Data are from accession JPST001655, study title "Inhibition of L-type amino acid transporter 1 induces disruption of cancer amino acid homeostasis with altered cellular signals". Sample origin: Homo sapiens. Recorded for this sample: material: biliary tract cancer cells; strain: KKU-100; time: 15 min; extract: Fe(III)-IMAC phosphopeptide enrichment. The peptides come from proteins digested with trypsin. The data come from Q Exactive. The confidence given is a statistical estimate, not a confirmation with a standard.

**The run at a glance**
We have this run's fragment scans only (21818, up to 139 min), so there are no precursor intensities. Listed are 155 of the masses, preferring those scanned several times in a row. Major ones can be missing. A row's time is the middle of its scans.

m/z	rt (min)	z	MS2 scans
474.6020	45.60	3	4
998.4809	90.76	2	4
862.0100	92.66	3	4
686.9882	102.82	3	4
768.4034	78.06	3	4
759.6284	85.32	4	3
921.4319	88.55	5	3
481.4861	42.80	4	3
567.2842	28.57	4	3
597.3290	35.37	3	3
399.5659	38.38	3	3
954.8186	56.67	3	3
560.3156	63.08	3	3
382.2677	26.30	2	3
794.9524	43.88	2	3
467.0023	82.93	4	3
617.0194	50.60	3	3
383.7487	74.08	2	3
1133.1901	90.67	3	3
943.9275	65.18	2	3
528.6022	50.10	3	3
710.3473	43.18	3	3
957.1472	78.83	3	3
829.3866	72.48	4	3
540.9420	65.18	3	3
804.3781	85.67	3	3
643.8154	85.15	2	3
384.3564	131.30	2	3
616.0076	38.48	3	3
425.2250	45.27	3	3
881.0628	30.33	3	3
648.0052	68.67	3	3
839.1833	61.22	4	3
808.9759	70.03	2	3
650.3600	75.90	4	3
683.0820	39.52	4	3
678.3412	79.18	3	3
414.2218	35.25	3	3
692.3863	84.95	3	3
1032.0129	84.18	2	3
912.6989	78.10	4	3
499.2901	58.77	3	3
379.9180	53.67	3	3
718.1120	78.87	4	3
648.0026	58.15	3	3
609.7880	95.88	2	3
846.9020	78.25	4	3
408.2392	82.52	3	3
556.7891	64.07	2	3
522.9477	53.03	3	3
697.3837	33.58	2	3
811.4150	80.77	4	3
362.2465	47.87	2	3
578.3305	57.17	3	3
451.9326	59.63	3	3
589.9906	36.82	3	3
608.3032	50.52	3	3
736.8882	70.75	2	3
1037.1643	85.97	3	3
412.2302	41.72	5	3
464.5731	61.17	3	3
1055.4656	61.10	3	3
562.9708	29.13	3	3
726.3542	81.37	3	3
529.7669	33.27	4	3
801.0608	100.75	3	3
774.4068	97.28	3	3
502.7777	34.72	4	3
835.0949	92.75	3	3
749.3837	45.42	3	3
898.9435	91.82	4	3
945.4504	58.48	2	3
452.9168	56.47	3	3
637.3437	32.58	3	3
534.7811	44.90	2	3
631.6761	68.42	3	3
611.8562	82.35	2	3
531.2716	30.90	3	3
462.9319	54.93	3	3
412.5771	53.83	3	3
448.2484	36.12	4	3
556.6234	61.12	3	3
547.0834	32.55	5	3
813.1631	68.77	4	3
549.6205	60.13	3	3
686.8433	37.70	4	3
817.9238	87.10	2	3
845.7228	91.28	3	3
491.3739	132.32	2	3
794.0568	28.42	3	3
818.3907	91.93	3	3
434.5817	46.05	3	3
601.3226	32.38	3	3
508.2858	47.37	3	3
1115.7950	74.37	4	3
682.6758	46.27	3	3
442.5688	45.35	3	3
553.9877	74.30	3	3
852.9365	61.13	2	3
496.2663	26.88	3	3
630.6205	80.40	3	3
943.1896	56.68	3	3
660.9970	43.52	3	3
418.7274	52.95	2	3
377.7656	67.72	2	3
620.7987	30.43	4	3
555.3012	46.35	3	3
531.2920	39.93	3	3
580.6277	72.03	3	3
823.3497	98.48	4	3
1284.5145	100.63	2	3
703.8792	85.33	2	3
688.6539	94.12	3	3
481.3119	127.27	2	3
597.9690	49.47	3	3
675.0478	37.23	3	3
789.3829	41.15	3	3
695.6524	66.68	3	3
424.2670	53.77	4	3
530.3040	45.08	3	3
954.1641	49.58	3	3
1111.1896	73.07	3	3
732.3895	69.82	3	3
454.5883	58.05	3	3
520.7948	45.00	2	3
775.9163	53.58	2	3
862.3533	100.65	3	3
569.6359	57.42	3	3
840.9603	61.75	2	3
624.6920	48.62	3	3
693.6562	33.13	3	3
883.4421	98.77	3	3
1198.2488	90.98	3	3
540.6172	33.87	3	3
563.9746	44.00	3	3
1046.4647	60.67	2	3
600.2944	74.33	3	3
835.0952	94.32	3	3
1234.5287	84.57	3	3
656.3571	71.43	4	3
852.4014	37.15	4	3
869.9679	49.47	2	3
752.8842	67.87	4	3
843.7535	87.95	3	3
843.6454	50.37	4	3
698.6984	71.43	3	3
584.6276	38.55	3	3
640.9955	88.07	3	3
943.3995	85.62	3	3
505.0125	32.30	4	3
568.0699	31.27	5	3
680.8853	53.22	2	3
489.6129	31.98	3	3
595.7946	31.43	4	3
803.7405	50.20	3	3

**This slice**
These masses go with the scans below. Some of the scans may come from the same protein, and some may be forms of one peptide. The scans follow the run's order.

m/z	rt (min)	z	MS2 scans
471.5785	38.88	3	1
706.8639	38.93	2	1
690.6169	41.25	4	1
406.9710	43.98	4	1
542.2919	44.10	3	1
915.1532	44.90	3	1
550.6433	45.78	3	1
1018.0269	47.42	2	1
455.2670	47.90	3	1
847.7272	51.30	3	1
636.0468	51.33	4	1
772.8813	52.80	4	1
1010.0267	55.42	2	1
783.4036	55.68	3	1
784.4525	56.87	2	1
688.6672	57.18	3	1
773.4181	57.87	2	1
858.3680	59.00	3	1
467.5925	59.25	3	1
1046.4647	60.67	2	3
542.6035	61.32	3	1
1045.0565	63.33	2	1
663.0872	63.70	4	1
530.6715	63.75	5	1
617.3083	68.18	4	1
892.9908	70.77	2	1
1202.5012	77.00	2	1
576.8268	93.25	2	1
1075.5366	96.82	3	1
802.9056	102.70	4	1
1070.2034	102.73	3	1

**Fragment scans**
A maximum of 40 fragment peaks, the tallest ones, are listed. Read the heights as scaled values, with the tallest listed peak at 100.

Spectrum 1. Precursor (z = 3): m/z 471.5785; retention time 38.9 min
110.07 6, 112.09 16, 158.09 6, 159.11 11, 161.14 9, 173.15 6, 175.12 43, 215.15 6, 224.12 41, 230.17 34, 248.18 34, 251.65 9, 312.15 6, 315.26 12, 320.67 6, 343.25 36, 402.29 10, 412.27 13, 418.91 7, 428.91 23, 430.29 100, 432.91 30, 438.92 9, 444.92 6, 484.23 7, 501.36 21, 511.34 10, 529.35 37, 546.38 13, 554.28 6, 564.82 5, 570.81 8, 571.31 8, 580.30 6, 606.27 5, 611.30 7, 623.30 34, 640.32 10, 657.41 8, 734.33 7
Peak labels: 175.12 = y1 | 251.65 = y4++ | 343.25 = b1 | 430.29 = b2 | 529.35 = b3 | 657.41 = b4 | 158.09 = y1-NH3 | 571.31 = y5-H3PO4 | 412.27 = b2-H2O | 511.34 = b3-H2O | 570.81 = b9-H3PO4++ | 611.30 = b9-NH3++ | 315.26 = a1 | 402.29 = a2 | 501.36 = a3 | 438.92 = precursor-H3PO4+++ | 112.09 = Imm-R-NH3 | 230.17 = whole tag
Potential peptides:
1. (+229.16)-LSVQSS(+79.97)GNRR | 70%
2. (+229.16)-LSVQS(+79.97)SGNRR | 25%
Positional isomers that this scan does not fully resolve.
Source protein: Exocyst complex component 1 (EXOC1, Q9NV70)

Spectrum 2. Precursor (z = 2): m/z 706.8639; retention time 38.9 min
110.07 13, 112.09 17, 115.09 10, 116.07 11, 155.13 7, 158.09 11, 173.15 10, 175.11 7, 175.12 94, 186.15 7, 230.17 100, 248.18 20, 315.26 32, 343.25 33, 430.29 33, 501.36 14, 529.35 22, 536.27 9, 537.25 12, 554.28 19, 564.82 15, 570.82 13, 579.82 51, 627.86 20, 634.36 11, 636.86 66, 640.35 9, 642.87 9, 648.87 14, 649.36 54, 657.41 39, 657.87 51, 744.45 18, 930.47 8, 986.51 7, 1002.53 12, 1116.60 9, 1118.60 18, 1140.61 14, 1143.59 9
Peak labels: 175.12 = y1 | 343.25 = b1 | 430.29 = b2 | 529.35 = b3 | 657.41 = b4 | 744.45 = b5 | 158.09 = y1-NH3 | 570.82 = b9-H3PO4++ | 315.26 = a1 | 501.36 = a3 | 657.87 = precursor-H3PO4++ | 112.09 = Imm-R-NH3 | 230.17 = whole tag
Potential peptides:
1. (+229.16)-LSVQSS(+79.97)GNRR | 90%
2. (+229.16)-LSVQS(+79.97)SGNRR | 5%
Positional isomers that this scan does not fully resolve.
Source protein: Exocyst complex component 1 (EXOC1, Q9NV70)

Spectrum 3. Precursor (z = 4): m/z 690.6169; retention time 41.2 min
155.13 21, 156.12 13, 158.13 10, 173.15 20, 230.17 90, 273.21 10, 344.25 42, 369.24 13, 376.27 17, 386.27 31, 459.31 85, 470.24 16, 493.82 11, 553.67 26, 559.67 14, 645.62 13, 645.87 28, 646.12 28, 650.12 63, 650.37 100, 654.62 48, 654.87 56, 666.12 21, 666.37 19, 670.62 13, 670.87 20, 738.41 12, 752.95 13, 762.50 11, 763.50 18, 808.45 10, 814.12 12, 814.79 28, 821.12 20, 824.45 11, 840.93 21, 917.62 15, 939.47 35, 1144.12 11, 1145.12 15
Peak labels: 376.27 = y1 | 917.62 = y4 | 459.31 = y4++ | 386.27 = b1 | 493.82 = y5-H3PO4++ | 824.45 = b5-CH4SO | 939.47 = b6-CH4SO | 666.12 = precursor-H3PO4++++ | 230.17 = whole tag | 666.37 = precursor-H3PO4++++ M+1
Potential peptides:
1. (+229.16)-RPM(+15.99)EEDGEEK(+229.16)S(+79.97)PSK(+229.16)K(+229.16) | 90%
Source protein: Interleukin enhancer-binding factor 3 (ILF3, Q12906)

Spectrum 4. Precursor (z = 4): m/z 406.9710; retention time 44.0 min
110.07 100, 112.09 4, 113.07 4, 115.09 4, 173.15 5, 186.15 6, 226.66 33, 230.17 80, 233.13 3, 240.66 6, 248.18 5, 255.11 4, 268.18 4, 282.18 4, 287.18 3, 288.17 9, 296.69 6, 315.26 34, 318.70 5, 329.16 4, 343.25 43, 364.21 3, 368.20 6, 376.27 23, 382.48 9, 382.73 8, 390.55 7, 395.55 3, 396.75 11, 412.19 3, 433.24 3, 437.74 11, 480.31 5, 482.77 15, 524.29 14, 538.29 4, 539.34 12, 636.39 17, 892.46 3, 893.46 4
Peak labels: 376.27 = y1 | 539.34 = y2 | 636.39 = y3 | 318.70 = y3++ | 396.75 = y4++ | 482.77 = y6++ | 343.25 = b1 | 480.31 = b2 | 240.66 = b2++ | 524.29 = y7-H3PO4++ | 282.18 = b3-H3PO4++ | 368.20 = b5-H3PO4++ | 315.26 = a1 | 382.48 = precursor-H3PO4++++ | 329.16 = int. GDR | 110.07 = Imm-H | 112.09 = Imm-R-NH3 | 230.17 = whole tag | 382.73 = precursor-H3PO4++++ M+1
Potential peptides:
1. (+229.16)-IHT(+79.97)GDRPYK(+229.16) | 99%
Source protein: Zinc finger protein 362 (ZNF362, Q5T0B9) (or a close relative)

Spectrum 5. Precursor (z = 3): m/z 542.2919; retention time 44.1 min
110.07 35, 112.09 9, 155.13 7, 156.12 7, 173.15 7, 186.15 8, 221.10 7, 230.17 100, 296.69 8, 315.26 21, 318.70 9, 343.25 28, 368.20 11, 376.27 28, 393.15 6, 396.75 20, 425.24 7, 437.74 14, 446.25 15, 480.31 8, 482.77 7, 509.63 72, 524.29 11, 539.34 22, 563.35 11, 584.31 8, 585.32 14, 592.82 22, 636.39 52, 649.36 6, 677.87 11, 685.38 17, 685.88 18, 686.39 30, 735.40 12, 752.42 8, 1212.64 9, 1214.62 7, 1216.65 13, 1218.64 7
Same neutral mass as scan 4, at another charge and at about the same time. Shared peaks include scan 4's b1, b2, y1, y2, y3, y3++, y4++ and y6++.
Peak labels: 376.27 = y1 | 539.34 = y2 | 636.39 = y3 | 318.70 = y3++ | 396.75 = y4++ | 482.77 = y6++ | 343.25 = b1 | 480.31 = b2 | 524.29 = y7-H3PO4++ | 592.82 = y8-H3PO4++ | 563.35 = b3-H3PO4 | 735.40 = b5-H3PO4 | 368.20 = b5-H3PO4++ | 446.25 = b6-H3PO4++ | 315.26 = a1 | 509.63 = precursor-H3PO4+++ | 110.07 = Imm-H | 112.09 = Imm-R-NH3 | 230.17 = whole tag
Potential peptides:
1. (+229.16)-IHT(+79.97)GDRPYK(+229.16) | 99%
Source protein: Zinc finger protein 362 (ZNF362, Q5T0B9) (or a close relative)

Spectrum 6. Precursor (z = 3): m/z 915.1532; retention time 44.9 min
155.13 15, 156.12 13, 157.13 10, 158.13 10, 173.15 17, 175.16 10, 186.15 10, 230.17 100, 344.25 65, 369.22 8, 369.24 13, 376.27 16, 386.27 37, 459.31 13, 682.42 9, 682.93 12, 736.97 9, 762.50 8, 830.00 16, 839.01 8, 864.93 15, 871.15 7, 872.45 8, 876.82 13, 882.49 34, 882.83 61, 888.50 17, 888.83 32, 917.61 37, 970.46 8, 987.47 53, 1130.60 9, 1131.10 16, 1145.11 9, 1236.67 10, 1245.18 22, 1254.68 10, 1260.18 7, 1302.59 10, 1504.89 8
Compared with scan 3, the neutral mass is about 16.00 Da lighter. Recurring here: scan 3's b1, y1, y4 and y4++.
Peak labels: 376.27 = y1 | 917.61 = y4 | 459.31 = y4++ | 386.27 = b1 | 872.45 = b5 | 987.47 = b6 | 1302.59 = b9 | 736.97 = y7-H3PO4++ | 830.00 = y9-H3PO4++ | 1130.60 = y14-H3PO4++ | 970.46 = b6-NH3 | 864.93 = b11-H3PO4++ | 882.49 = precursor-H3PO4+++ | 230.17 = whole tag | 882.83 = precursor-H3PO4+++ M+1 | 1131.10 = y14-H3PO4++ M+1
Potential peptides:
1. (+229.16)-RPMEEDGEEK(+229.16)S(+79.97)PSK(+229.16)K(+229.16) | 99%
Source protein: Interleukin enhancer-binding factor 3 (ILF3, Q12906)

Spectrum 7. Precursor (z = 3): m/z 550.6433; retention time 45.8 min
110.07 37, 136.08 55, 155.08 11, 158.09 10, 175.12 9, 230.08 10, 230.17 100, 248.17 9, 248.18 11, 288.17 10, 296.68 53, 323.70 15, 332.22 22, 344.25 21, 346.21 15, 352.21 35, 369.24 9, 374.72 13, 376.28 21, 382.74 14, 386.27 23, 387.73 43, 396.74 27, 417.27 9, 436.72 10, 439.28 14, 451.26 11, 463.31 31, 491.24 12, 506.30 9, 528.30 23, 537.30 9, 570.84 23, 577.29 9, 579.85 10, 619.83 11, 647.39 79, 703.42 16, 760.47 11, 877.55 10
Peak labels: 376.28 = y1 | 463.31 = y2 | 647.39 = y4 | 760.47 = y5 | 386.27 = b1 | 506.30 = b2-NH3 | 296.68 = b3-H3PO4++ | 346.21 = b4-H3PO4++ | 396.74 = b5-H3PO4++ | 436.72 = b5-H2O++ | 110.07 = Imm-H | 230.17 = whole tag
Potential peptides:
1. (+229.16)-RHS(+79.97)VTLPSSK(+229.16) | 99%
Source protein: mRNA decay activator protein ZFP36L1 (ZFP36L1, Q07352)

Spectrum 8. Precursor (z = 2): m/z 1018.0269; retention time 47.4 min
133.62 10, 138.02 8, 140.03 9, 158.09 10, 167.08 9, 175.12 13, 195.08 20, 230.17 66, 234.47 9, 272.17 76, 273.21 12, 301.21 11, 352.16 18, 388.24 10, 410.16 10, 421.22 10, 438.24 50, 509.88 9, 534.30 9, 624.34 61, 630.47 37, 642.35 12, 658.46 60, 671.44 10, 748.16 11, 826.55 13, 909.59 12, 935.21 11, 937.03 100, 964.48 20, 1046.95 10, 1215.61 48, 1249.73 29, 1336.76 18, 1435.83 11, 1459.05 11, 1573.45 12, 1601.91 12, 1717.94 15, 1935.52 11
Peak labels: 175.12 = y1 | 272.17 = y2 | 301.21 = b1 | 658.46 = b2 | 826.55 = b4 | 158.09 = y1-NH3 | 438.24 = y4-H3PO4 | 624.34 = y6-H3PO4 | 964.48 = y9-H3PO4 | 909.59 = b5-CH4SO | 1249.73 = b8-CH4SO | 1336.76 = b9-CH4SO | 1435.83 = b10-CH4SO | 273.21 = a1 | 630.47 = a2 | 230.17 = whole tag
Potential peptides:
1. (+229.16)-AK(+229.16)PAM(+15.99)PQDSVPS(+79.97)PR | 98%
Source protein: ATP-citrate synthase (ACLY, P53396)

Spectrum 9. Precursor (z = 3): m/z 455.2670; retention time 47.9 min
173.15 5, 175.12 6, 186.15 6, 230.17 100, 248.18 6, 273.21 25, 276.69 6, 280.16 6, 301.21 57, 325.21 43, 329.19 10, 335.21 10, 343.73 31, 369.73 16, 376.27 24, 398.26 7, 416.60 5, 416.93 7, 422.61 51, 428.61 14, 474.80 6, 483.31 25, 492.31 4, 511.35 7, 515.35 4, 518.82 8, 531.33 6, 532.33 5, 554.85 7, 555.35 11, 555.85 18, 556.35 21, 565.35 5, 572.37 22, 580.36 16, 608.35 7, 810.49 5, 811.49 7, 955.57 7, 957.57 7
Peak labels: none made
Potential peptides: unidentified

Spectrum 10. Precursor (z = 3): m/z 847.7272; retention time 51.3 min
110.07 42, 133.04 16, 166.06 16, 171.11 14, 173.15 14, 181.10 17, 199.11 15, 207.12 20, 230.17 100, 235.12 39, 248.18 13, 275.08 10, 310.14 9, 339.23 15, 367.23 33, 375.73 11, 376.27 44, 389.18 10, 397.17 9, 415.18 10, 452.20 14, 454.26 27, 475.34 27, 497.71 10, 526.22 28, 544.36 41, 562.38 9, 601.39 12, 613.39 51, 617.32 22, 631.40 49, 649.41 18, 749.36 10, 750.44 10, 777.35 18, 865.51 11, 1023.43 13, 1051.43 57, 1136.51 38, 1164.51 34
Peak labels: 376.27 = y1 | 475.34 = y2 | 562.38 = y3 | 649.41 = y4 | 367.23 = b1 | 454.26 = b2 | 617.32 = b3 | 777.35 = b4 | 389.18 = b4++ | 497.71 = b6++ | 1051.43 = b7 | 526.22 = b7++ | 1164.51 = b8 | 544.36 = y3-H2O | 631.40 = y4-H2O | 865.51 = y6-H2O | 339.23 = a1 | 749.36 = a4 | 1023.43 = a7 | 1136.51 = a8 | 171.11 = int. GL | 181.10 = int. PT-H2O | 199.11 = int. PT | 207.12 = int. PH-CO | 235.12 = int. PH | 275.08 = int. C(+57.02)GG | 110.07 = Imm-H | 133.04 = Imm-C(cam) | 230.17 = whole tag
Potential peptides:
1. (+229.16)-HSYC(+57.02)C(+57.02)GGLPTES(+79.97)PHSSVK(+229.16) | 40%
2. (+229.16)-HSYC(+57.02)C(+57.02)GGLPTESPHSS(+79.97)VK(+229.16) | 30%
3. (+229.16)-HSYC(+57.02)C(+57.02)GGLPTESPHS(+79.97)SVK(+229.16) | 25%
Positional isomers that this scan does not fully resolve.
Source protein: Adhesion G protein-coupled receptor L2 (ADGRL2, O95490)

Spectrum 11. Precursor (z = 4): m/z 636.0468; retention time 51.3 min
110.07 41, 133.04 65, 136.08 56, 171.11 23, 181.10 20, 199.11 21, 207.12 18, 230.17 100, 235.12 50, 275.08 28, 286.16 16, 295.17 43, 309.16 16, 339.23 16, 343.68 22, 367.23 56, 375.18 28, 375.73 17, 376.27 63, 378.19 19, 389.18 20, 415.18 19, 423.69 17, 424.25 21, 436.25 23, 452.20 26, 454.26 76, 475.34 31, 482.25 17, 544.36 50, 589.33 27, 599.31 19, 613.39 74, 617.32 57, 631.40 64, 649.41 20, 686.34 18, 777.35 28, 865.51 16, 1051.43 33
Peak labels: 376.27 = y1 | 475.34 = y2 | 482.25 = y6++ | 367.23 = b1 | 454.26 = b2 | 617.32 = b3 | 309.16 = b3++ | 777.35 = b4 | 389.18 = b4++ | 1051.43 = b7 | 544.36 = y3-H3PO4 | 631.40 = y4-H3PO4 | 865.51 = y6-H3PO4 | 436.25 = b2-H2O | 599.31 = b3-H2O | 339.23 = a1 | 589.33 = a3 | 171.11 = int. GL | 181.10 = int. PT-H2O | 199.11 = int. PT | 207.12 = int. PH-CO | 235.12 = int. PH | 275.08 = int. C(+57.02)GG | 415.18 = int. PTES | 110.07 = Imm-H | 133.04 = Imm-C(cam) | 136.08 = Imm-Y | 230.17 = whole tag
Potential peptides:
1. (+229.16)-HSYC(+57.02)C(+57.02)GGLPTESPHSS(+79.97)VK(+229.16) | 95%
Source protein: Adhesion G protein-coupled receptor L2 (ADGRL2, O95490)

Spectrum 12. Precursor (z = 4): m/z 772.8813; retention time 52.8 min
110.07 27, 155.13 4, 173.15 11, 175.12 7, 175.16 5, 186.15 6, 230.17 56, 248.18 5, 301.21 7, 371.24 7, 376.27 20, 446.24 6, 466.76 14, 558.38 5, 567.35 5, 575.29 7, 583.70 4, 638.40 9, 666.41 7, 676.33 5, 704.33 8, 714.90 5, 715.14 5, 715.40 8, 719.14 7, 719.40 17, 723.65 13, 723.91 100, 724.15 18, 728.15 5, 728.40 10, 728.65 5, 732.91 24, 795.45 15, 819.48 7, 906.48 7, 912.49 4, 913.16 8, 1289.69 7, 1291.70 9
Peak labels: 175.12 = y1 | 371.24 = y3 | 638.40 = y6 | 567.35 = b3 | 666.41 = b4 | 795.45 = b5 | 466.76 = b6++ | 110.07 = Imm-H | 230.17 = whole tag
Potential peptides:
1. (+229.16)-HTVVEHLVSHHS(+79.97)PQRTES(+79.97)PGIPVR | 40%
2. (+229.16)-HTVVEHLVS(+79.97)HHSPQRTES(+79.97)PGIPVR | 15%
3. (+229.16)-HTVVEHLVS(+79.97)HHS(+79.97)PQRTESPGIPVR | 10%
4. (+229.16)-HTVVEHLVSHHSPQRT(+79.97)ES(+79.97)PGIPVR | 10%
Positional isomers that this scan does not fully resolve.
Source protein: Zinc finger protein 362 (ZNF362, Q5T0B9), if the peptide is right

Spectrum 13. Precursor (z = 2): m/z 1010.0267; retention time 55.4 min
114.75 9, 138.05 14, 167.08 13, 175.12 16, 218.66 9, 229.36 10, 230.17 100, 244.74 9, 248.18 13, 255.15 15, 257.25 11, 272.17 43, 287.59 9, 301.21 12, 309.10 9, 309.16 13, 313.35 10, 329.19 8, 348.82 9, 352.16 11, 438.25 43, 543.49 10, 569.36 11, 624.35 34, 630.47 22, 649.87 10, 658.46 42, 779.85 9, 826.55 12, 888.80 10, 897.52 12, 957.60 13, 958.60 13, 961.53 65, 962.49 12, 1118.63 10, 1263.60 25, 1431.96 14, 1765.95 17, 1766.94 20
Against scan 8, this peptide measures about 16.00 Da lighter. The peaks in common include scan 8's b1, b2, b4, y1 and y2.
Peak labels: 175.12 = y1 | 272.17 = y2 | 301.21 = b1 | 658.46 = b2 | 826.55 = b4 | 957.60 = b5 | 255.15 = y2-NH3 | 438.25 = y4-H3PO4 | 624.35 = y6-H3PO4 | 1263.60 = y12-H3PO4 | 630.47 = a2 | 230.17 = whole tag | 958.60 = b5 M+1
Potential peptides:
1. (+229.16)-AK(+229.16)PAMPQDSVPS(+79.97)PR | 98%
Source protein: ATP-citrate synthase (ACLY, P53396)

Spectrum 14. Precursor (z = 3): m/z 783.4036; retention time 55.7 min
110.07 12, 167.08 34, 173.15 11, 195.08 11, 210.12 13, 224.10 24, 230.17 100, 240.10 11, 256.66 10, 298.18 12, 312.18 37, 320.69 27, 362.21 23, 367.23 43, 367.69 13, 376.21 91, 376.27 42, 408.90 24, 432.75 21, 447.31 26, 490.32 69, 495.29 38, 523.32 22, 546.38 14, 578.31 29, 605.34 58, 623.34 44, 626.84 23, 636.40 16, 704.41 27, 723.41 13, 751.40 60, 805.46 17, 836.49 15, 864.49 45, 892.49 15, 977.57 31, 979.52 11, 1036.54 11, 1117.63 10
Peak labels: 376.27 = y1 | 490.32 = y2 | 605.34 = y3 | 704.41 = y4 | 805.46 = y5 | 892.49 = y6 | 979.52 = y7 | 1036.54 = y8 | 367.23 = b1 | 495.29 = b2 | 623.34 = b3 | 312.18 = b3++ | 751.40 = b4 | 376.21 = b4++ | 864.49 = b5 | 432.75 = b5++ | 977.57 = b6 | 367.69 = b4-NH3++ | 1117.63 = b8-H3PO4 | 723.41 = a4 | 836.49 = a5 | 110.07 = Imm-H | 230.17 = whole tag
Potential peptides:
1. (+229.16)-HQQQLLAS(+79.97)PGSSTVDNK(+229.16) | 99%
Source protein: Exportin-4 (XPO4, Q9C0E2)

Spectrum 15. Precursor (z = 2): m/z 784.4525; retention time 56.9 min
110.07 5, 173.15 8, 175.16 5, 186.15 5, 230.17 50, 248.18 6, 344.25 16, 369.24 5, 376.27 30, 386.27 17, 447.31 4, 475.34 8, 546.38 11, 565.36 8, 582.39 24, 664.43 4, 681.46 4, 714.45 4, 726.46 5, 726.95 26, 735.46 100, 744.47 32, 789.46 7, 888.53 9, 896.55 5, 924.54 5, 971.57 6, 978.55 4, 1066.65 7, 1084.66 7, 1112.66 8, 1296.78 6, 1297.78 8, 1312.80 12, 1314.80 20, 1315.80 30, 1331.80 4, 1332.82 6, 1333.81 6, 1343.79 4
Peak labels: 376.27 = y1 | 475.34 = y2 | 546.38 = y3 | 789.46 = y5 | 888.53 = y6 | 386.27 = b1 | 971.57 = y7-H3PO4 | 1084.66 = y8-H3PO4 | 582.39 = b3-H3PO4 | 681.46 = b4-H3PO4 | 924.54 = b6-H3PO4 | 735.46 = precursor-H3PO4++ | 230.17 = whole tag
Potential peptides:
1. (+229.16)-RLT(+79.97)VNEAVK(+229.16) | 99%
Source protein: Plectin (PLEC, Q15149)

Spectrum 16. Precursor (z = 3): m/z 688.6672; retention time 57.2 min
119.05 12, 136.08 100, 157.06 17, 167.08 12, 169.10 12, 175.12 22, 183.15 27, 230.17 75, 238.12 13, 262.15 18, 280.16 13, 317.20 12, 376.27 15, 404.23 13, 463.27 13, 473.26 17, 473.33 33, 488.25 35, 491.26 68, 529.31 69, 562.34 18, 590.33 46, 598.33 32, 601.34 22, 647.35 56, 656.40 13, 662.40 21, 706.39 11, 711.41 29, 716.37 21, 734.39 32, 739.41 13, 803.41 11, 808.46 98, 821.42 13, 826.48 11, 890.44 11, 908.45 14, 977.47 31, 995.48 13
Peak labels: 175.12 = y1 | 262.15 = y2 | 529.31 = y5 | 317.20 = b1 | 404.23 = b2 | 491.26 = b3 | 590.33 = b4 | 647.35 = b5 | 734.39 = b6 | 821.42 = b7 | 908.45 = b8 | 995.48 = b9 | 598.33 = y6-H3PO4 | 711.41 = y7-H3PO4 | 808.46 = y8-H3PO4 | 473.26 = b3-H2O | 716.37 = b6-H2O | 803.41 = b7-H2O | 890.44 = b8-H2O | 977.47 = b9-H2O | 463.27 = a3 | 562.34 = a4 | 706.39 = a6 | 169.10 = int. PA | 136.08 = Imm-Y | 230.17 = whole tag
Potential peptides:
1. (+229.16)-SSSVGSSSSYPIS(+79.97)PAVSR | 98%
Source protein: Plectin (PLEC, Q15149)

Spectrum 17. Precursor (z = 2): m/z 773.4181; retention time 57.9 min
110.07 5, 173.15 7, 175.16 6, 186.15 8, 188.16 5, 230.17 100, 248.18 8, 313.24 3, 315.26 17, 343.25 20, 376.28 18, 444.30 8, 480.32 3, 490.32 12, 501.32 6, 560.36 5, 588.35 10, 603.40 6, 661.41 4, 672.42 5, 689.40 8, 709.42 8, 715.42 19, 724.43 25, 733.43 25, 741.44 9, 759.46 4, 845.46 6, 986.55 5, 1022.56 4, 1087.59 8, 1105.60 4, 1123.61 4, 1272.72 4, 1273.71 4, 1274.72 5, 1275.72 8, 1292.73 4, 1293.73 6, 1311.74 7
Peak labels: 376.28 = y1 | 490.32 = y2 | 603.40 = y3 | 343.25 = b1 | 444.30 = b2 | 501.32 = b3 | 588.35 = b4 | 689.40 = b5 | 672.42 = y4-H3PO4 | 759.46 = y5-H3PO4 | 1105.60 = y9-H3PO4 | 845.46 = b7-H3PO4 | 315.26 = a1 | 560.36 = a4 | 661.41 = a5 | 724.43 = precursor-H3PO4++ | 230.17 = whole tag
Potential peptides:
1. (+229.16)-LTGSTSS(+79.97)LNK(+229.16) | 90%
2. (+229.16)-LTGSTS(+79.97)SLNK(+229.16) | 10%
Positional isomers that this scan does not fully resolve.
Source protein: Exocyst complex component 1 (EXOC1, Q9NV70)

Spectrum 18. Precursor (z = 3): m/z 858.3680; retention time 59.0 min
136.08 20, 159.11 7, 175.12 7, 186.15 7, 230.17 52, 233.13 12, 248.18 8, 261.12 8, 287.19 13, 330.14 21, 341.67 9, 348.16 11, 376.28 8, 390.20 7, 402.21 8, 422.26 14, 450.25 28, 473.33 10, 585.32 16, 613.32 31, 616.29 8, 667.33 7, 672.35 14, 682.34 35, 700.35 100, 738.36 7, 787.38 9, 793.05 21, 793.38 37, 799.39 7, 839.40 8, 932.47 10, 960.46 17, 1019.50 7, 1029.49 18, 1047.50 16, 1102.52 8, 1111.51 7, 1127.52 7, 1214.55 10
Peak labels: 175.12 = y1 | 287.19 = b1 | 450.25 = b2 | 613.32 = b3 | 700.35 = b4 | 960.46 = b6 | 1047.50 = b7 | 402.21 = y4-H3PO4 | 682.34 = b4-H2O | 1029.49 = b7-H2O | 422.26 = a2 | 585.32 = a3 | 672.35 = a4 | 932.47 = a6 | 1019.50 = a7 | 233.13 = int. PY-CO | 261.12 = int. PY | 330.14 = int. YSP-H2O | 348.16 = int. YSP | 136.08 = Imm-Y | 230.17 = whole tag
Potential peptides:
1. (+229.16)-GYYSPYSVS(+79.97)GSGSTAGSRTGS(+79.97)R | 10%
2. (+229.16)-GYYSPYSVS(+79.97)GSGSTAGSRT(+79.97)GSR | 10%
3. (+229.16)-GYYSPYSVSGSGS(+79.97)TAGSRTGS(+79.97)R | 5%
4. (+229.16)-GYYSPYSVSGS(+79.97)GSTAGSRTGS(+79.97)R | 5%
Positional isomers that this scan does not fully resolve.
Source protein: Plectin (PLEC, Q15149), if the peptide is right

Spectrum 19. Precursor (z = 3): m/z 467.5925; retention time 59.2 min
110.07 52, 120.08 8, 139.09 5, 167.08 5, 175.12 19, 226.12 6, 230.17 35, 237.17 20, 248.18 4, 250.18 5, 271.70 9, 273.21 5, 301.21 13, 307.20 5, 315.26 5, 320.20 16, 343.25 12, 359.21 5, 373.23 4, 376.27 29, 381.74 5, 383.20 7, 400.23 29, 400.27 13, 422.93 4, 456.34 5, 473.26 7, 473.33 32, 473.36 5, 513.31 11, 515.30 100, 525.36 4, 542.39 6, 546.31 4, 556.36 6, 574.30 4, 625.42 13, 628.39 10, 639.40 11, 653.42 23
Peak labels: 175.12 = y1 | 400.23 = y3 | 513.31 = y4 | 343.25 = b1 | 456.34 = b2 | 383.20 = y3-NH3 | 525.36 = b3-H3PO4 | 653.42 = b4-H3PO4 | 315.26 = a1 | 110.07 = Imm-H | 230.17 = whole tag
Potential peptides:
1. (+229.16)-LLS(+79.97)QHLPQR | 99%
Source protein: FYVE, RhoGEF and PH domain-containing protein 4 (FGD4, Q96M96)

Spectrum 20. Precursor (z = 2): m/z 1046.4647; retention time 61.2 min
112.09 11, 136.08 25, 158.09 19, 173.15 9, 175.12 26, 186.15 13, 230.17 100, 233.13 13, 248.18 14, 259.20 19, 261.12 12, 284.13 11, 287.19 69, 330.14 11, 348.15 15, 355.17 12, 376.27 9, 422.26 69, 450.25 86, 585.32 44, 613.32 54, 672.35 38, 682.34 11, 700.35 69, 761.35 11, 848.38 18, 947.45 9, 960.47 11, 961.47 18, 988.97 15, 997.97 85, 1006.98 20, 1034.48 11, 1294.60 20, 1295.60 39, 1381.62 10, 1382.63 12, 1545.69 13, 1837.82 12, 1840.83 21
Peak labels: 175.12 = y1 | 287.19 = b1 | 450.25 = b2 | 613.32 = b3 | 700.35 = b4 | 960.47 = b6 | 158.09 = y1-NH3 | 761.35 = y9-H3PO4 | 848.38 = y10-H3PO4 | 947.45 = y11-H3PO4 | 1034.48 = y12-H3PO4 | 1294.60 = y14-H3PO4 | 1381.62 = y15-H3PO4 | 682.34 = b4-H2O | 259.20 = a1 | 422.26 = a2 | 585.32 = a3 | 672.35 = a4 | 233.13 = int. PY-CO | 261.12 = int. PY | 330.14 = int. YSP-H2O | 348.15 = int. YSP | 112.09 = Imm-R-NH3 | 136.08 = Imm-Y | 230.17 = whole tag | 1382.63 = y15-H3PO4 M+1
Potential peptides:
1. (+229.16)-GYYSPYSVSGSGS(+79.97)TAGSR | 40%
2. (+229.16)-GYYSPYSVSGS(+79.97)GSTAGSR | 40%
3. (+229.16)-GYYSPYSVSGSGSTAGS(+79.97)R | 10%
4. (+229.16)-GYYSPYSVS(+79.97)GSGSTAGSR | 5%
Positional isomers that this scan does not fully resolve.
Source protein: Plectin (PLEC, Q15149)

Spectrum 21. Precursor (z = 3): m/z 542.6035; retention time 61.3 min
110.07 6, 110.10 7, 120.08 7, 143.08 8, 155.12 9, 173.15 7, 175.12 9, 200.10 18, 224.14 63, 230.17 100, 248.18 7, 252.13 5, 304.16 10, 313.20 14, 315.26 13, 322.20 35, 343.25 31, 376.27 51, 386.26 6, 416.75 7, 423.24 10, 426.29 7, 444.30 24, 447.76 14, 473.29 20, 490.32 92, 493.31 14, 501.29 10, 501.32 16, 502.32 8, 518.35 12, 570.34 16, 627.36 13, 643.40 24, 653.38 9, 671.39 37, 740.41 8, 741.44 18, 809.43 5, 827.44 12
Peak labels: 376.27 = y1 | 490.32 = y2 | 343.25 = b1 | 444.30 = b2 | 501.32 = b3 | 473.29 = y2-NH3 | 426.29 = b2-H2O | 570.34 = b4-H3PO4 | 671.39 = b5-H3PO4 | 315.26 = a1 | 230.17 = whole tag
Potential peptides:
1. (+229.16)-LTGS(+79.97)TSS(+79.97)LNK(+229.16) | 40%
2. (+229.16)-LTGS(+79.97)TS(+79.97)SLNK(+229.16) | 25%
3. (+229.16)-LTGSTS(+79.97)S(+79.97)LNK(+229.16) | 10%
4. (+229.16)-LTGST(+79.97)SS(+79.97)LNK(+229.16) | 10%
Positional isomers that this scan does not fully resolve.
Source protein: Exocyst complex component 1 (EXOC1, Q9NV70)

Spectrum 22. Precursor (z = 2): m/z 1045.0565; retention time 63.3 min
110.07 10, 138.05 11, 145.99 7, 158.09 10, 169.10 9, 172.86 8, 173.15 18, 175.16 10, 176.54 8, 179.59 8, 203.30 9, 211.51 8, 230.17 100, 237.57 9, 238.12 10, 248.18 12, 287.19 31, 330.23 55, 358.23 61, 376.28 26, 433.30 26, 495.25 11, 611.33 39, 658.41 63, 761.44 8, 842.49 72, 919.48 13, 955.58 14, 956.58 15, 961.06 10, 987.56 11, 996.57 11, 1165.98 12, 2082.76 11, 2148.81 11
Peak labels: 376.28 = y1 | 433.30 = y2 | 658.41 = y4 | 842.49 = y6 | 955.58 = y7 | 287.19 = b1 | 358.23 = b2 | 611.33 = b5-H3PO4 | 330.23 = a2 | 169.10 = int. AP | 230.17 = whole tag | 956.58 = y7 M+1
Potential peptides:
1. (+229.16)-GAPSS(+79.97)PATGVLPSPQGK(+229.16) | 75%
2. (+229.16)-GAPS(+79.97)SPATGVLPSPQGK(+229.16) | 20%
Positional isomers that this scan does not fully resolve.
Source protein: Nucleoporin NUP188 (NUP188, Q5SRE5)

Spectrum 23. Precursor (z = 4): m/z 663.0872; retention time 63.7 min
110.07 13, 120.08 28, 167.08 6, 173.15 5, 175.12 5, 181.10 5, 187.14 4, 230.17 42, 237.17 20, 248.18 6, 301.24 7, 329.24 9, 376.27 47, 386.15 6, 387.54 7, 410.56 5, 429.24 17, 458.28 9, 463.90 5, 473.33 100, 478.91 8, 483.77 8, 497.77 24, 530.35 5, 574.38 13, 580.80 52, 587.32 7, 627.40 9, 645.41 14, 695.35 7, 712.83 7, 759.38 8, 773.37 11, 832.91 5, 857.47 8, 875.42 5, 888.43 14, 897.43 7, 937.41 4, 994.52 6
Peak labels: 376.27 = y1 | 473.33 = y2 | 237.17 = y2++ | 574.38 = y3 | 645.41 = y4 | 329.24 = b1 | 458.28 = b2 | 587.32 = b3 | 857.47 = b6 | 429.24 = b6++ | 994.52 = b7 | 497.77 = b7++ | 627.40 = y4-H2O | 888.43 = y13-NH3++ | 580.80 = b9-H3PO4++ | 773.37 = b12-H3PO4++ | 897.43 = b14-H3PO4++ | 937.41 = b14-H2O++ | 301.24 = a1 | 386.15 = int. PC(+57.02)Q | 110.07 = Imm-H | 120.08 = Imm-F | 230.17 = whole tag
Potential peptides:
1. (+229.16)-VEEGGRHPS(+79.97)PC(+57.02)QFTIATPK(+229.16) | 99%
Source protein: Histone-lysine N-methyltransferase 2D (KMT2D, O14686)

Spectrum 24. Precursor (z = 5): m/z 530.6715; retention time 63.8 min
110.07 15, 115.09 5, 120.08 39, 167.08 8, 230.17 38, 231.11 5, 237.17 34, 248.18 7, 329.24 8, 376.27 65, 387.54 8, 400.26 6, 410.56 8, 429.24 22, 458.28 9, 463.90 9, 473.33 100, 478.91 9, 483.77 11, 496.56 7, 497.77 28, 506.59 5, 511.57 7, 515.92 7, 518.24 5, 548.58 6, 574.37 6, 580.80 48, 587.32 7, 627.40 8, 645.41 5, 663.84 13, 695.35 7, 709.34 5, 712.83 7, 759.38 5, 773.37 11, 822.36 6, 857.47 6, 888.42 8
The same neutral mass as scan 23, in a different charge state and at about the same time. The peaks in common include that scan's b6, b6++, b7++, y1, y2, y2++, y3 and y4.
Peak labels: 376.27 = y1 | 473.33 = y2 | 237.17 = y2++ | 574.37 = y3 | 645.41 = y4 | 329.24 = b1 | 458.28 = b2 | 587.32 = b3 | 857.47 = b6 | 429.24 = b6++ | 497.77 = b7++ | 822.36 = b12++ | 548.58 = b12+++ | 627.40 = y4-H2O | 888.42 = y13-NH3++ | 580.80 = b9-H3PO4++ | 709.34 = b11-H3PO4++ | 773.37 = b12-H3PO4++ | 110.07 = Imm-H | 120.08 = Imm-F | 230.17 = whole tag
Potential peptides:
1. (+229.16)-VEEGGRHPS(+79.97)PC(+57.02)QFTIATPK(+229.16) | 99%
Source protein: Histone-lysine N-methyltransferase 2D (KMT2D, O14686)

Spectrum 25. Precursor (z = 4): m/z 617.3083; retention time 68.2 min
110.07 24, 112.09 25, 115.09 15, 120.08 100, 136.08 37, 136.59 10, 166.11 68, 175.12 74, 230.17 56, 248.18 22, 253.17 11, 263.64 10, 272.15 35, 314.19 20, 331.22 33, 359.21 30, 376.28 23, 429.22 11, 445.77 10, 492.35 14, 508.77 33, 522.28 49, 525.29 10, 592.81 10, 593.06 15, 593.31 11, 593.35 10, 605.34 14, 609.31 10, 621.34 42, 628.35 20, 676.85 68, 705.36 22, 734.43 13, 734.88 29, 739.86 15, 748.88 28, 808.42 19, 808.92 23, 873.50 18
Peak labels: none made
Potential peptides: unknown

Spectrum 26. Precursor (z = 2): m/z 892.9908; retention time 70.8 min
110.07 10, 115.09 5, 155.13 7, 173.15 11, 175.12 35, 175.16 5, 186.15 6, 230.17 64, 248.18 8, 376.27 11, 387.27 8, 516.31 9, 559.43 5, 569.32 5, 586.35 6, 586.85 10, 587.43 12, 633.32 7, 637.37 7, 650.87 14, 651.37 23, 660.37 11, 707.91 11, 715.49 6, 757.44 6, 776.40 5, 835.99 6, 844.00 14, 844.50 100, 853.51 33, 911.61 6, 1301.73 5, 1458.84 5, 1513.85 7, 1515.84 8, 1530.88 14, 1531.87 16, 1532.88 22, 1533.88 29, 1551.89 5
Peak labels: 175.12 = y1 | 387.27 = y3 | 516.31 = y4 | 776.40 = y6 | 587.43 = b1 | 715.49 = b2 | 911.61 = b4-H3PO4 | 586.35 = b6-H3PO4++ | 650.87 = b7-H3PO4++ | 559.43 = a1 | 844.00 = precursor-H3PO4++ | 230.17 = whole tag
Potential peptides:
1. (+229.16)-K(+229.16)QIT(+79.97)MEELVR | 99%
Source protein: Plectin (PLEC, Q15149)

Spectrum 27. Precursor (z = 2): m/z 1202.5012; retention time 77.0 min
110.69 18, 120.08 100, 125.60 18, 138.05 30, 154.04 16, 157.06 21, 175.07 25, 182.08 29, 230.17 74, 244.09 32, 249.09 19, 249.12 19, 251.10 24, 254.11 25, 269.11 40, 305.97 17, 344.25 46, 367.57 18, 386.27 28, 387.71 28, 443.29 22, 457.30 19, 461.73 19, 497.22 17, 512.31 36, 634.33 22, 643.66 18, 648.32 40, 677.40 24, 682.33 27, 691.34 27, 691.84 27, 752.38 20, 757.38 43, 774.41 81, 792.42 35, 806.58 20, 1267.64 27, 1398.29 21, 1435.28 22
Peak labels: 182.08 = y1 | 269.11 = y2 | 386.27 = b1 | 443.29 = b2 | 677.40 = b4 | 792.42 = b5 | 251.10 = y2-H2O | 512.31 = b3-H2O | 774.41 = b5-H2O | 691.34 = b12-H3PO4++ | 157.06 = int. SS-H2O | 175.07 = int. SS | 249.09 = int. M(+15.99)T | 249.12 = int. TF | 120.08 = Imm-F | 230.17 = whole tag | 691.84 = b12-H3PO4++ M+1
Potential peptides:
1. (+229.16)-RGSFDATGSGFS(+79.97)M(+15.99)TFSSSSY | 50%
2. (+229.16)-RGSFDATGS(+79.97)GFSM(+15.99)TFSSSSY | 10%
3. (+229.16)-RGSFDATGSGFSM(+15.99)TFS(+79.97)SSSY | 5%
4. (+229.16)-RGSFDATGSGFSM(+15.99)TFSSS(+79.97)SY | 5%
Positional isomers that this scan does not fully resolve.
Source protein: Plectin (PLEC, Q15149), if the peptide is right

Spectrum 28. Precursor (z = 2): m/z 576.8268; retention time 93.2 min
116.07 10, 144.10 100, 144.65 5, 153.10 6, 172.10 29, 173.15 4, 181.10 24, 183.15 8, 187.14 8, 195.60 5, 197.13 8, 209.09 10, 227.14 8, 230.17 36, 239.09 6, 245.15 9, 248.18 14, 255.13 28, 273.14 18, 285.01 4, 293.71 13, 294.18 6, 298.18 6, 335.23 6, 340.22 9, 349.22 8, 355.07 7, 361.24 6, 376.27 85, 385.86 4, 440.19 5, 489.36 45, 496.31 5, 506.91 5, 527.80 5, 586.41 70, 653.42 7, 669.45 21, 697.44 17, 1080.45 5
Peak labels: none made
Potential peptides: no peptide assigned

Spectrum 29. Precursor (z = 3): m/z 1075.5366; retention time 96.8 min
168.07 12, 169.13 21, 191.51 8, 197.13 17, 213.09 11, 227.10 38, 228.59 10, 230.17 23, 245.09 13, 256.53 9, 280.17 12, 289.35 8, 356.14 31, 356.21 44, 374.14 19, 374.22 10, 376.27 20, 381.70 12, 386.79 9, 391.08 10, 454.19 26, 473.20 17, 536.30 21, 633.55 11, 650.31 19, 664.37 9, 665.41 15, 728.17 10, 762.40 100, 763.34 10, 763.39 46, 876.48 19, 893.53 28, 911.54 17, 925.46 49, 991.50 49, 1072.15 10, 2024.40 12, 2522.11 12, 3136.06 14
Peak labels: 376.27 = y1 | 536.30 = y2 | 762.40 = y4 | 381.70 = y4++ | 925.46 = y5 | 454.19 = b2 | 650.31 = b4 | 763.39 = b5 | 876.48 = b6 | 991.50 = b7 | 356.21 = b2-H3PO4 | 665.41 = b5-H3PO4 | 893.53 = b7-H3PO4 | 169.13 = int. PV-CO | 197.13 = int. PV | 213.09 = int. DP | 227.10 = int. PE | 245.09 = int. PM(+15.99) | 356.14 = int. PEE | 374.14 = int. PM(+15.99)E | 473.20 = int. PM(+15.99)EV | 230.17 = whole tag
Potential peptides:
1. (+229.16)-GS(+79.97)PVLLDPEELAPVTPM(+15.99)EVYPEC(+57.02)K(+229.16) | 90%
Source protein: Histone-lysine N-methyltransferase 2D (KMT2D, O14686)

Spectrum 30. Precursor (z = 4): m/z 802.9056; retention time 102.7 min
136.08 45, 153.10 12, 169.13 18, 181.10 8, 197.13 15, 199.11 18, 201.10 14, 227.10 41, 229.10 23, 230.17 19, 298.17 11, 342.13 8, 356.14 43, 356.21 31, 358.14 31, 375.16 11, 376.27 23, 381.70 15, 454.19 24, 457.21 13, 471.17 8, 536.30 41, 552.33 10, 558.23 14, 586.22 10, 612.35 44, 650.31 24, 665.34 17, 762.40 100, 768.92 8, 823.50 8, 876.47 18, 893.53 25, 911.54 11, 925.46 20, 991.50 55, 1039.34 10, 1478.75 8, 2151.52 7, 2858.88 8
Compared with scan 29, the neutral mass is about 15.99 Da lighter. Shared peaks include that scan's b4, b6, b7, y1, y2, y4, y4++ and y5.
Peak labels: 376.27 = y1 | 536.30 = y2 | 665.34 = y3 | 762.40 = y4 | 381.70 = y4++ | 925.46 = y5 | 454.19 = b2 | 650.31 = b4 | 876.47 = b6 | 991.50 = b7 | 356.21 = b2-H3PO4 | 552.33 = b4-H3PO4 | 893.53 = b7-H3PO4 | 169.13 = int. PV-CO | 181.10 = int. TP-H2O | 197.13 = int. PV | 199.11 = int. TP | 201.10 = int. PM-CO | 227.10 = int. PE | 229.10 = int. PM | 298.17 = int. PVT | 342.13 = int. DPE | 356.14 = int. PEE | 358.14 = int. PME | 457.21 = int. PMEV | 471.17 = int. DPEE | 136.08 = Imm-Y | 230.17 = whole tag
Potential peptides:
1. (+229.16)-GS(+79.97)PVLLDPEELAPVTPMEVYPEC(+57.02)K(+229.16) | 90%
Source protein: Histone-lysine N-methyltransferase 2D (KMT2D, O14686)

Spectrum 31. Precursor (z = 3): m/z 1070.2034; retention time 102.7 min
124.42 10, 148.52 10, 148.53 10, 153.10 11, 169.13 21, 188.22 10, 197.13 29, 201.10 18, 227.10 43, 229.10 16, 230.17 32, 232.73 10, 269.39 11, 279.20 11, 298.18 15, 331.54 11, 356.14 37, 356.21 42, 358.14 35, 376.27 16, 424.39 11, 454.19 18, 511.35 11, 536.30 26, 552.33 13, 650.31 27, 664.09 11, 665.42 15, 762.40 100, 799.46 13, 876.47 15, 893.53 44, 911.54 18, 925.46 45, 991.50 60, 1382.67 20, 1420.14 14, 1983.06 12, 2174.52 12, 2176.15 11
The same neutral mass as scan 30, in a different charge state and at about the same time. Recurring here: scan 30's b2, b4, b6, b7, y1, y2, y4 and y5.
Peak labels: 376.27 = y1 | 536.30 = y2 | 762.40 = y4 | 925.46 = y5 | 454.19 = b2 | 650.31 = b4 | 876.47 = b6 | 991.50 = b7 | 356.21 = b2-H3PO4 | 552.33 = b4-H3PO4 | 665.42 = b5-H3PO4 | 893.53 = b7-H3PO4 | 169.13 = int. PV-CO | 197.13 = int. PV | 201.10 = int. PM-CO | 227.10 = int. PE | 229.10 = int. PM | 298.18 = int. PVT | 356.14 = int. PEE | 358.14 = int. PME | 230.17 = whole tag
Potential peptides:
1. (+229.16)-GS(+79.97)PVLLDPEELAPVTPMEVYPEC(+57.02)K(+229.16) | 90%
Source protein: Histone-lysine N-methyltransferase 2D (KMT2D, O14686)

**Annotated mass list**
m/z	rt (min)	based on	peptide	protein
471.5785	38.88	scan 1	(+229.16)-LSVQSS(+79.97)GNRR (site uncertain)	EXOC1
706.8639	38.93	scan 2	(+229.16)-LSVQSS(+79.97)GNRR (site uncertain)	EXOC1
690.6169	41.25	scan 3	(+229.16)-RPM(+15.99)EEDGEEK(+229.16)S(+79.97)PSK(+229.16)K(+229.16)	ILF3
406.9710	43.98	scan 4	(+229.16)-IHT(+79.97)GDRPYK(+229.16)	ZNF362 (or a close relative)
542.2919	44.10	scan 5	(+229.16)-IHT(+79.97)GDRPYK(+229.16)	ZNF362 (or a close relative)
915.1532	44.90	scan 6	(+229.16)-RPMEEDGEEK(+229.16)S(+79.97)PSK(+229.16)K(+229.16)	ILF3
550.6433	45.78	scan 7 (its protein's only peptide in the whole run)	(+229.16)-RHS(+79.97)VTLPSSK(+229.16)	ZFP36L1 (rests on one peptide)
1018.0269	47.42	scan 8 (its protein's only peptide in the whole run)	(+229.16)-AK(+229.16)PAM(+15.99)PQDSVPS(+79.97)PR	ACLY (rests on one peptide)
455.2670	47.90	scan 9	unknown	-
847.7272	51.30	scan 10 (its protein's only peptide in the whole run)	(+229.16)-HSYC(+57.02)C(+57.02)GGLPTES(+79.97)PHSSVK(+229.16) (site uncertain)	ADGRL2 (rests on one peptide)
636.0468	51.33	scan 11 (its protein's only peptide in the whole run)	(+229.16)-HSYC(+57.02)C(+57.02)GGLPTESPHSS(+79.97)VK(+229.16)	ADGRL2 (rests on one peptide)
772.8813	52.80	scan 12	(+229.16)-HTVVEHLVSHHS(+79.97)PQRTES(+79.97)PGIPVR (only a guess)	ZNF362, if the peptide is right
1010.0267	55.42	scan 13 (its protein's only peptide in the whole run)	(+229.16)-AK(+229.16)PAMPQDSVPS(+79.97)PR	ACLY (rests on one peptide)
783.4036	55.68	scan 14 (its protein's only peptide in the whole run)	(+229.16)-HQQQLLAS(+79.97)PGSSTVDNK(+229.16)	XPO4 (rests on one peptide)
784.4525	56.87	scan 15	(+229.16)-RLT(+79.97)VNEAVK(+229.16)	PLEC
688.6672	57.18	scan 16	(+229.16)-SSSVGSSSSYPIS(+79.97)PAVSR	PLEC
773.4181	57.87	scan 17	(+229.16)-LTGSTSS(+79.97)LNK(+229.16) (site uncertain)	EXOC1
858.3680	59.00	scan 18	(+229.16)-GYYSPYSVS(+79.97)GSGSTAGSRTGS(+79.97)R (only a guess)	PLEC, if the peptide is right
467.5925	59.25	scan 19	(+229.16)-LLS(+79.97)QHLPQR	FGD4
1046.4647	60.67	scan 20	(+229.16)-GYYSPYSVSGSGS(+79.97)TAGSR (site uncertain)	PLEC
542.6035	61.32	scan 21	(+229.16)-LTGS(+79.97)TSS(+79.97)LNK(+229.16) (site uncertain)	EXOC1
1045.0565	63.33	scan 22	(+229.16)-GAPSS(+79.97)PATGVLPSPQGK(+229.16) (site uncertain)	NUP188
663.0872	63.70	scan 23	(+229.16)-VEEGGRHPS(+79.97)PC(+57.02)QFTIATPK(+229.16)	KMT2D
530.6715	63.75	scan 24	(+229.16)-VEEGGRHPS(+79.97)PC(+57.02)QFTIATPK(+229.16)	KMT2D
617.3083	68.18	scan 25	unknown	-
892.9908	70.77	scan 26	(+229.16)-K(+229.16)QIT(+79.97)MEELVR	PLEC
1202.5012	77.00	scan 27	(+229.16)-RGSFDATGSGFS(+79.97)M(+15.99)TFSSSSY (uncertain)	PLEC, if the peptide is right
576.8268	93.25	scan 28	unknown	-
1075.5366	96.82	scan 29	(+229.16)-GS(+79.97)PVLLDPEELAPVTPM(+15.99)EVYPEC(+57.02)K(+229.16)	KMT2D
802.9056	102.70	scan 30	(+229.16)-GS(+79.97)PVLLDPEELAPVTPMEVYPEC(+57.02)K(+229.16)	KMT2D
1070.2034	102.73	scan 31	(+229.16)-GS(+79.97)PVLLDPEELAPVTPMEVYPEC(+57.02)K(+229.16)	KMT2D

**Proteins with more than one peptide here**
- Scans 1, 2, 17 and 21: 2 peptides of Exocyst complex component 1 (EXOC1, Q9NV70). These scans cover residues 467-486 of its 894 residues.
- Scans 15, 16, 20 and 26: 4 peptides of Plectin (PLEC, Q15149). These scans cover residues 2884-2892, 4027-4036, 4384-4401 and 4610-4627 of its 4684 residues. Scans 18 and 27 may belong here too.
- Scans 23, 24, 29, 30 and 31: 2 peptides of Histone-lysine N-methyltransferase 2D (KMT2D, O14686). These scans cover residues 1150-1173 and 3122-3140 of its 5537 residues.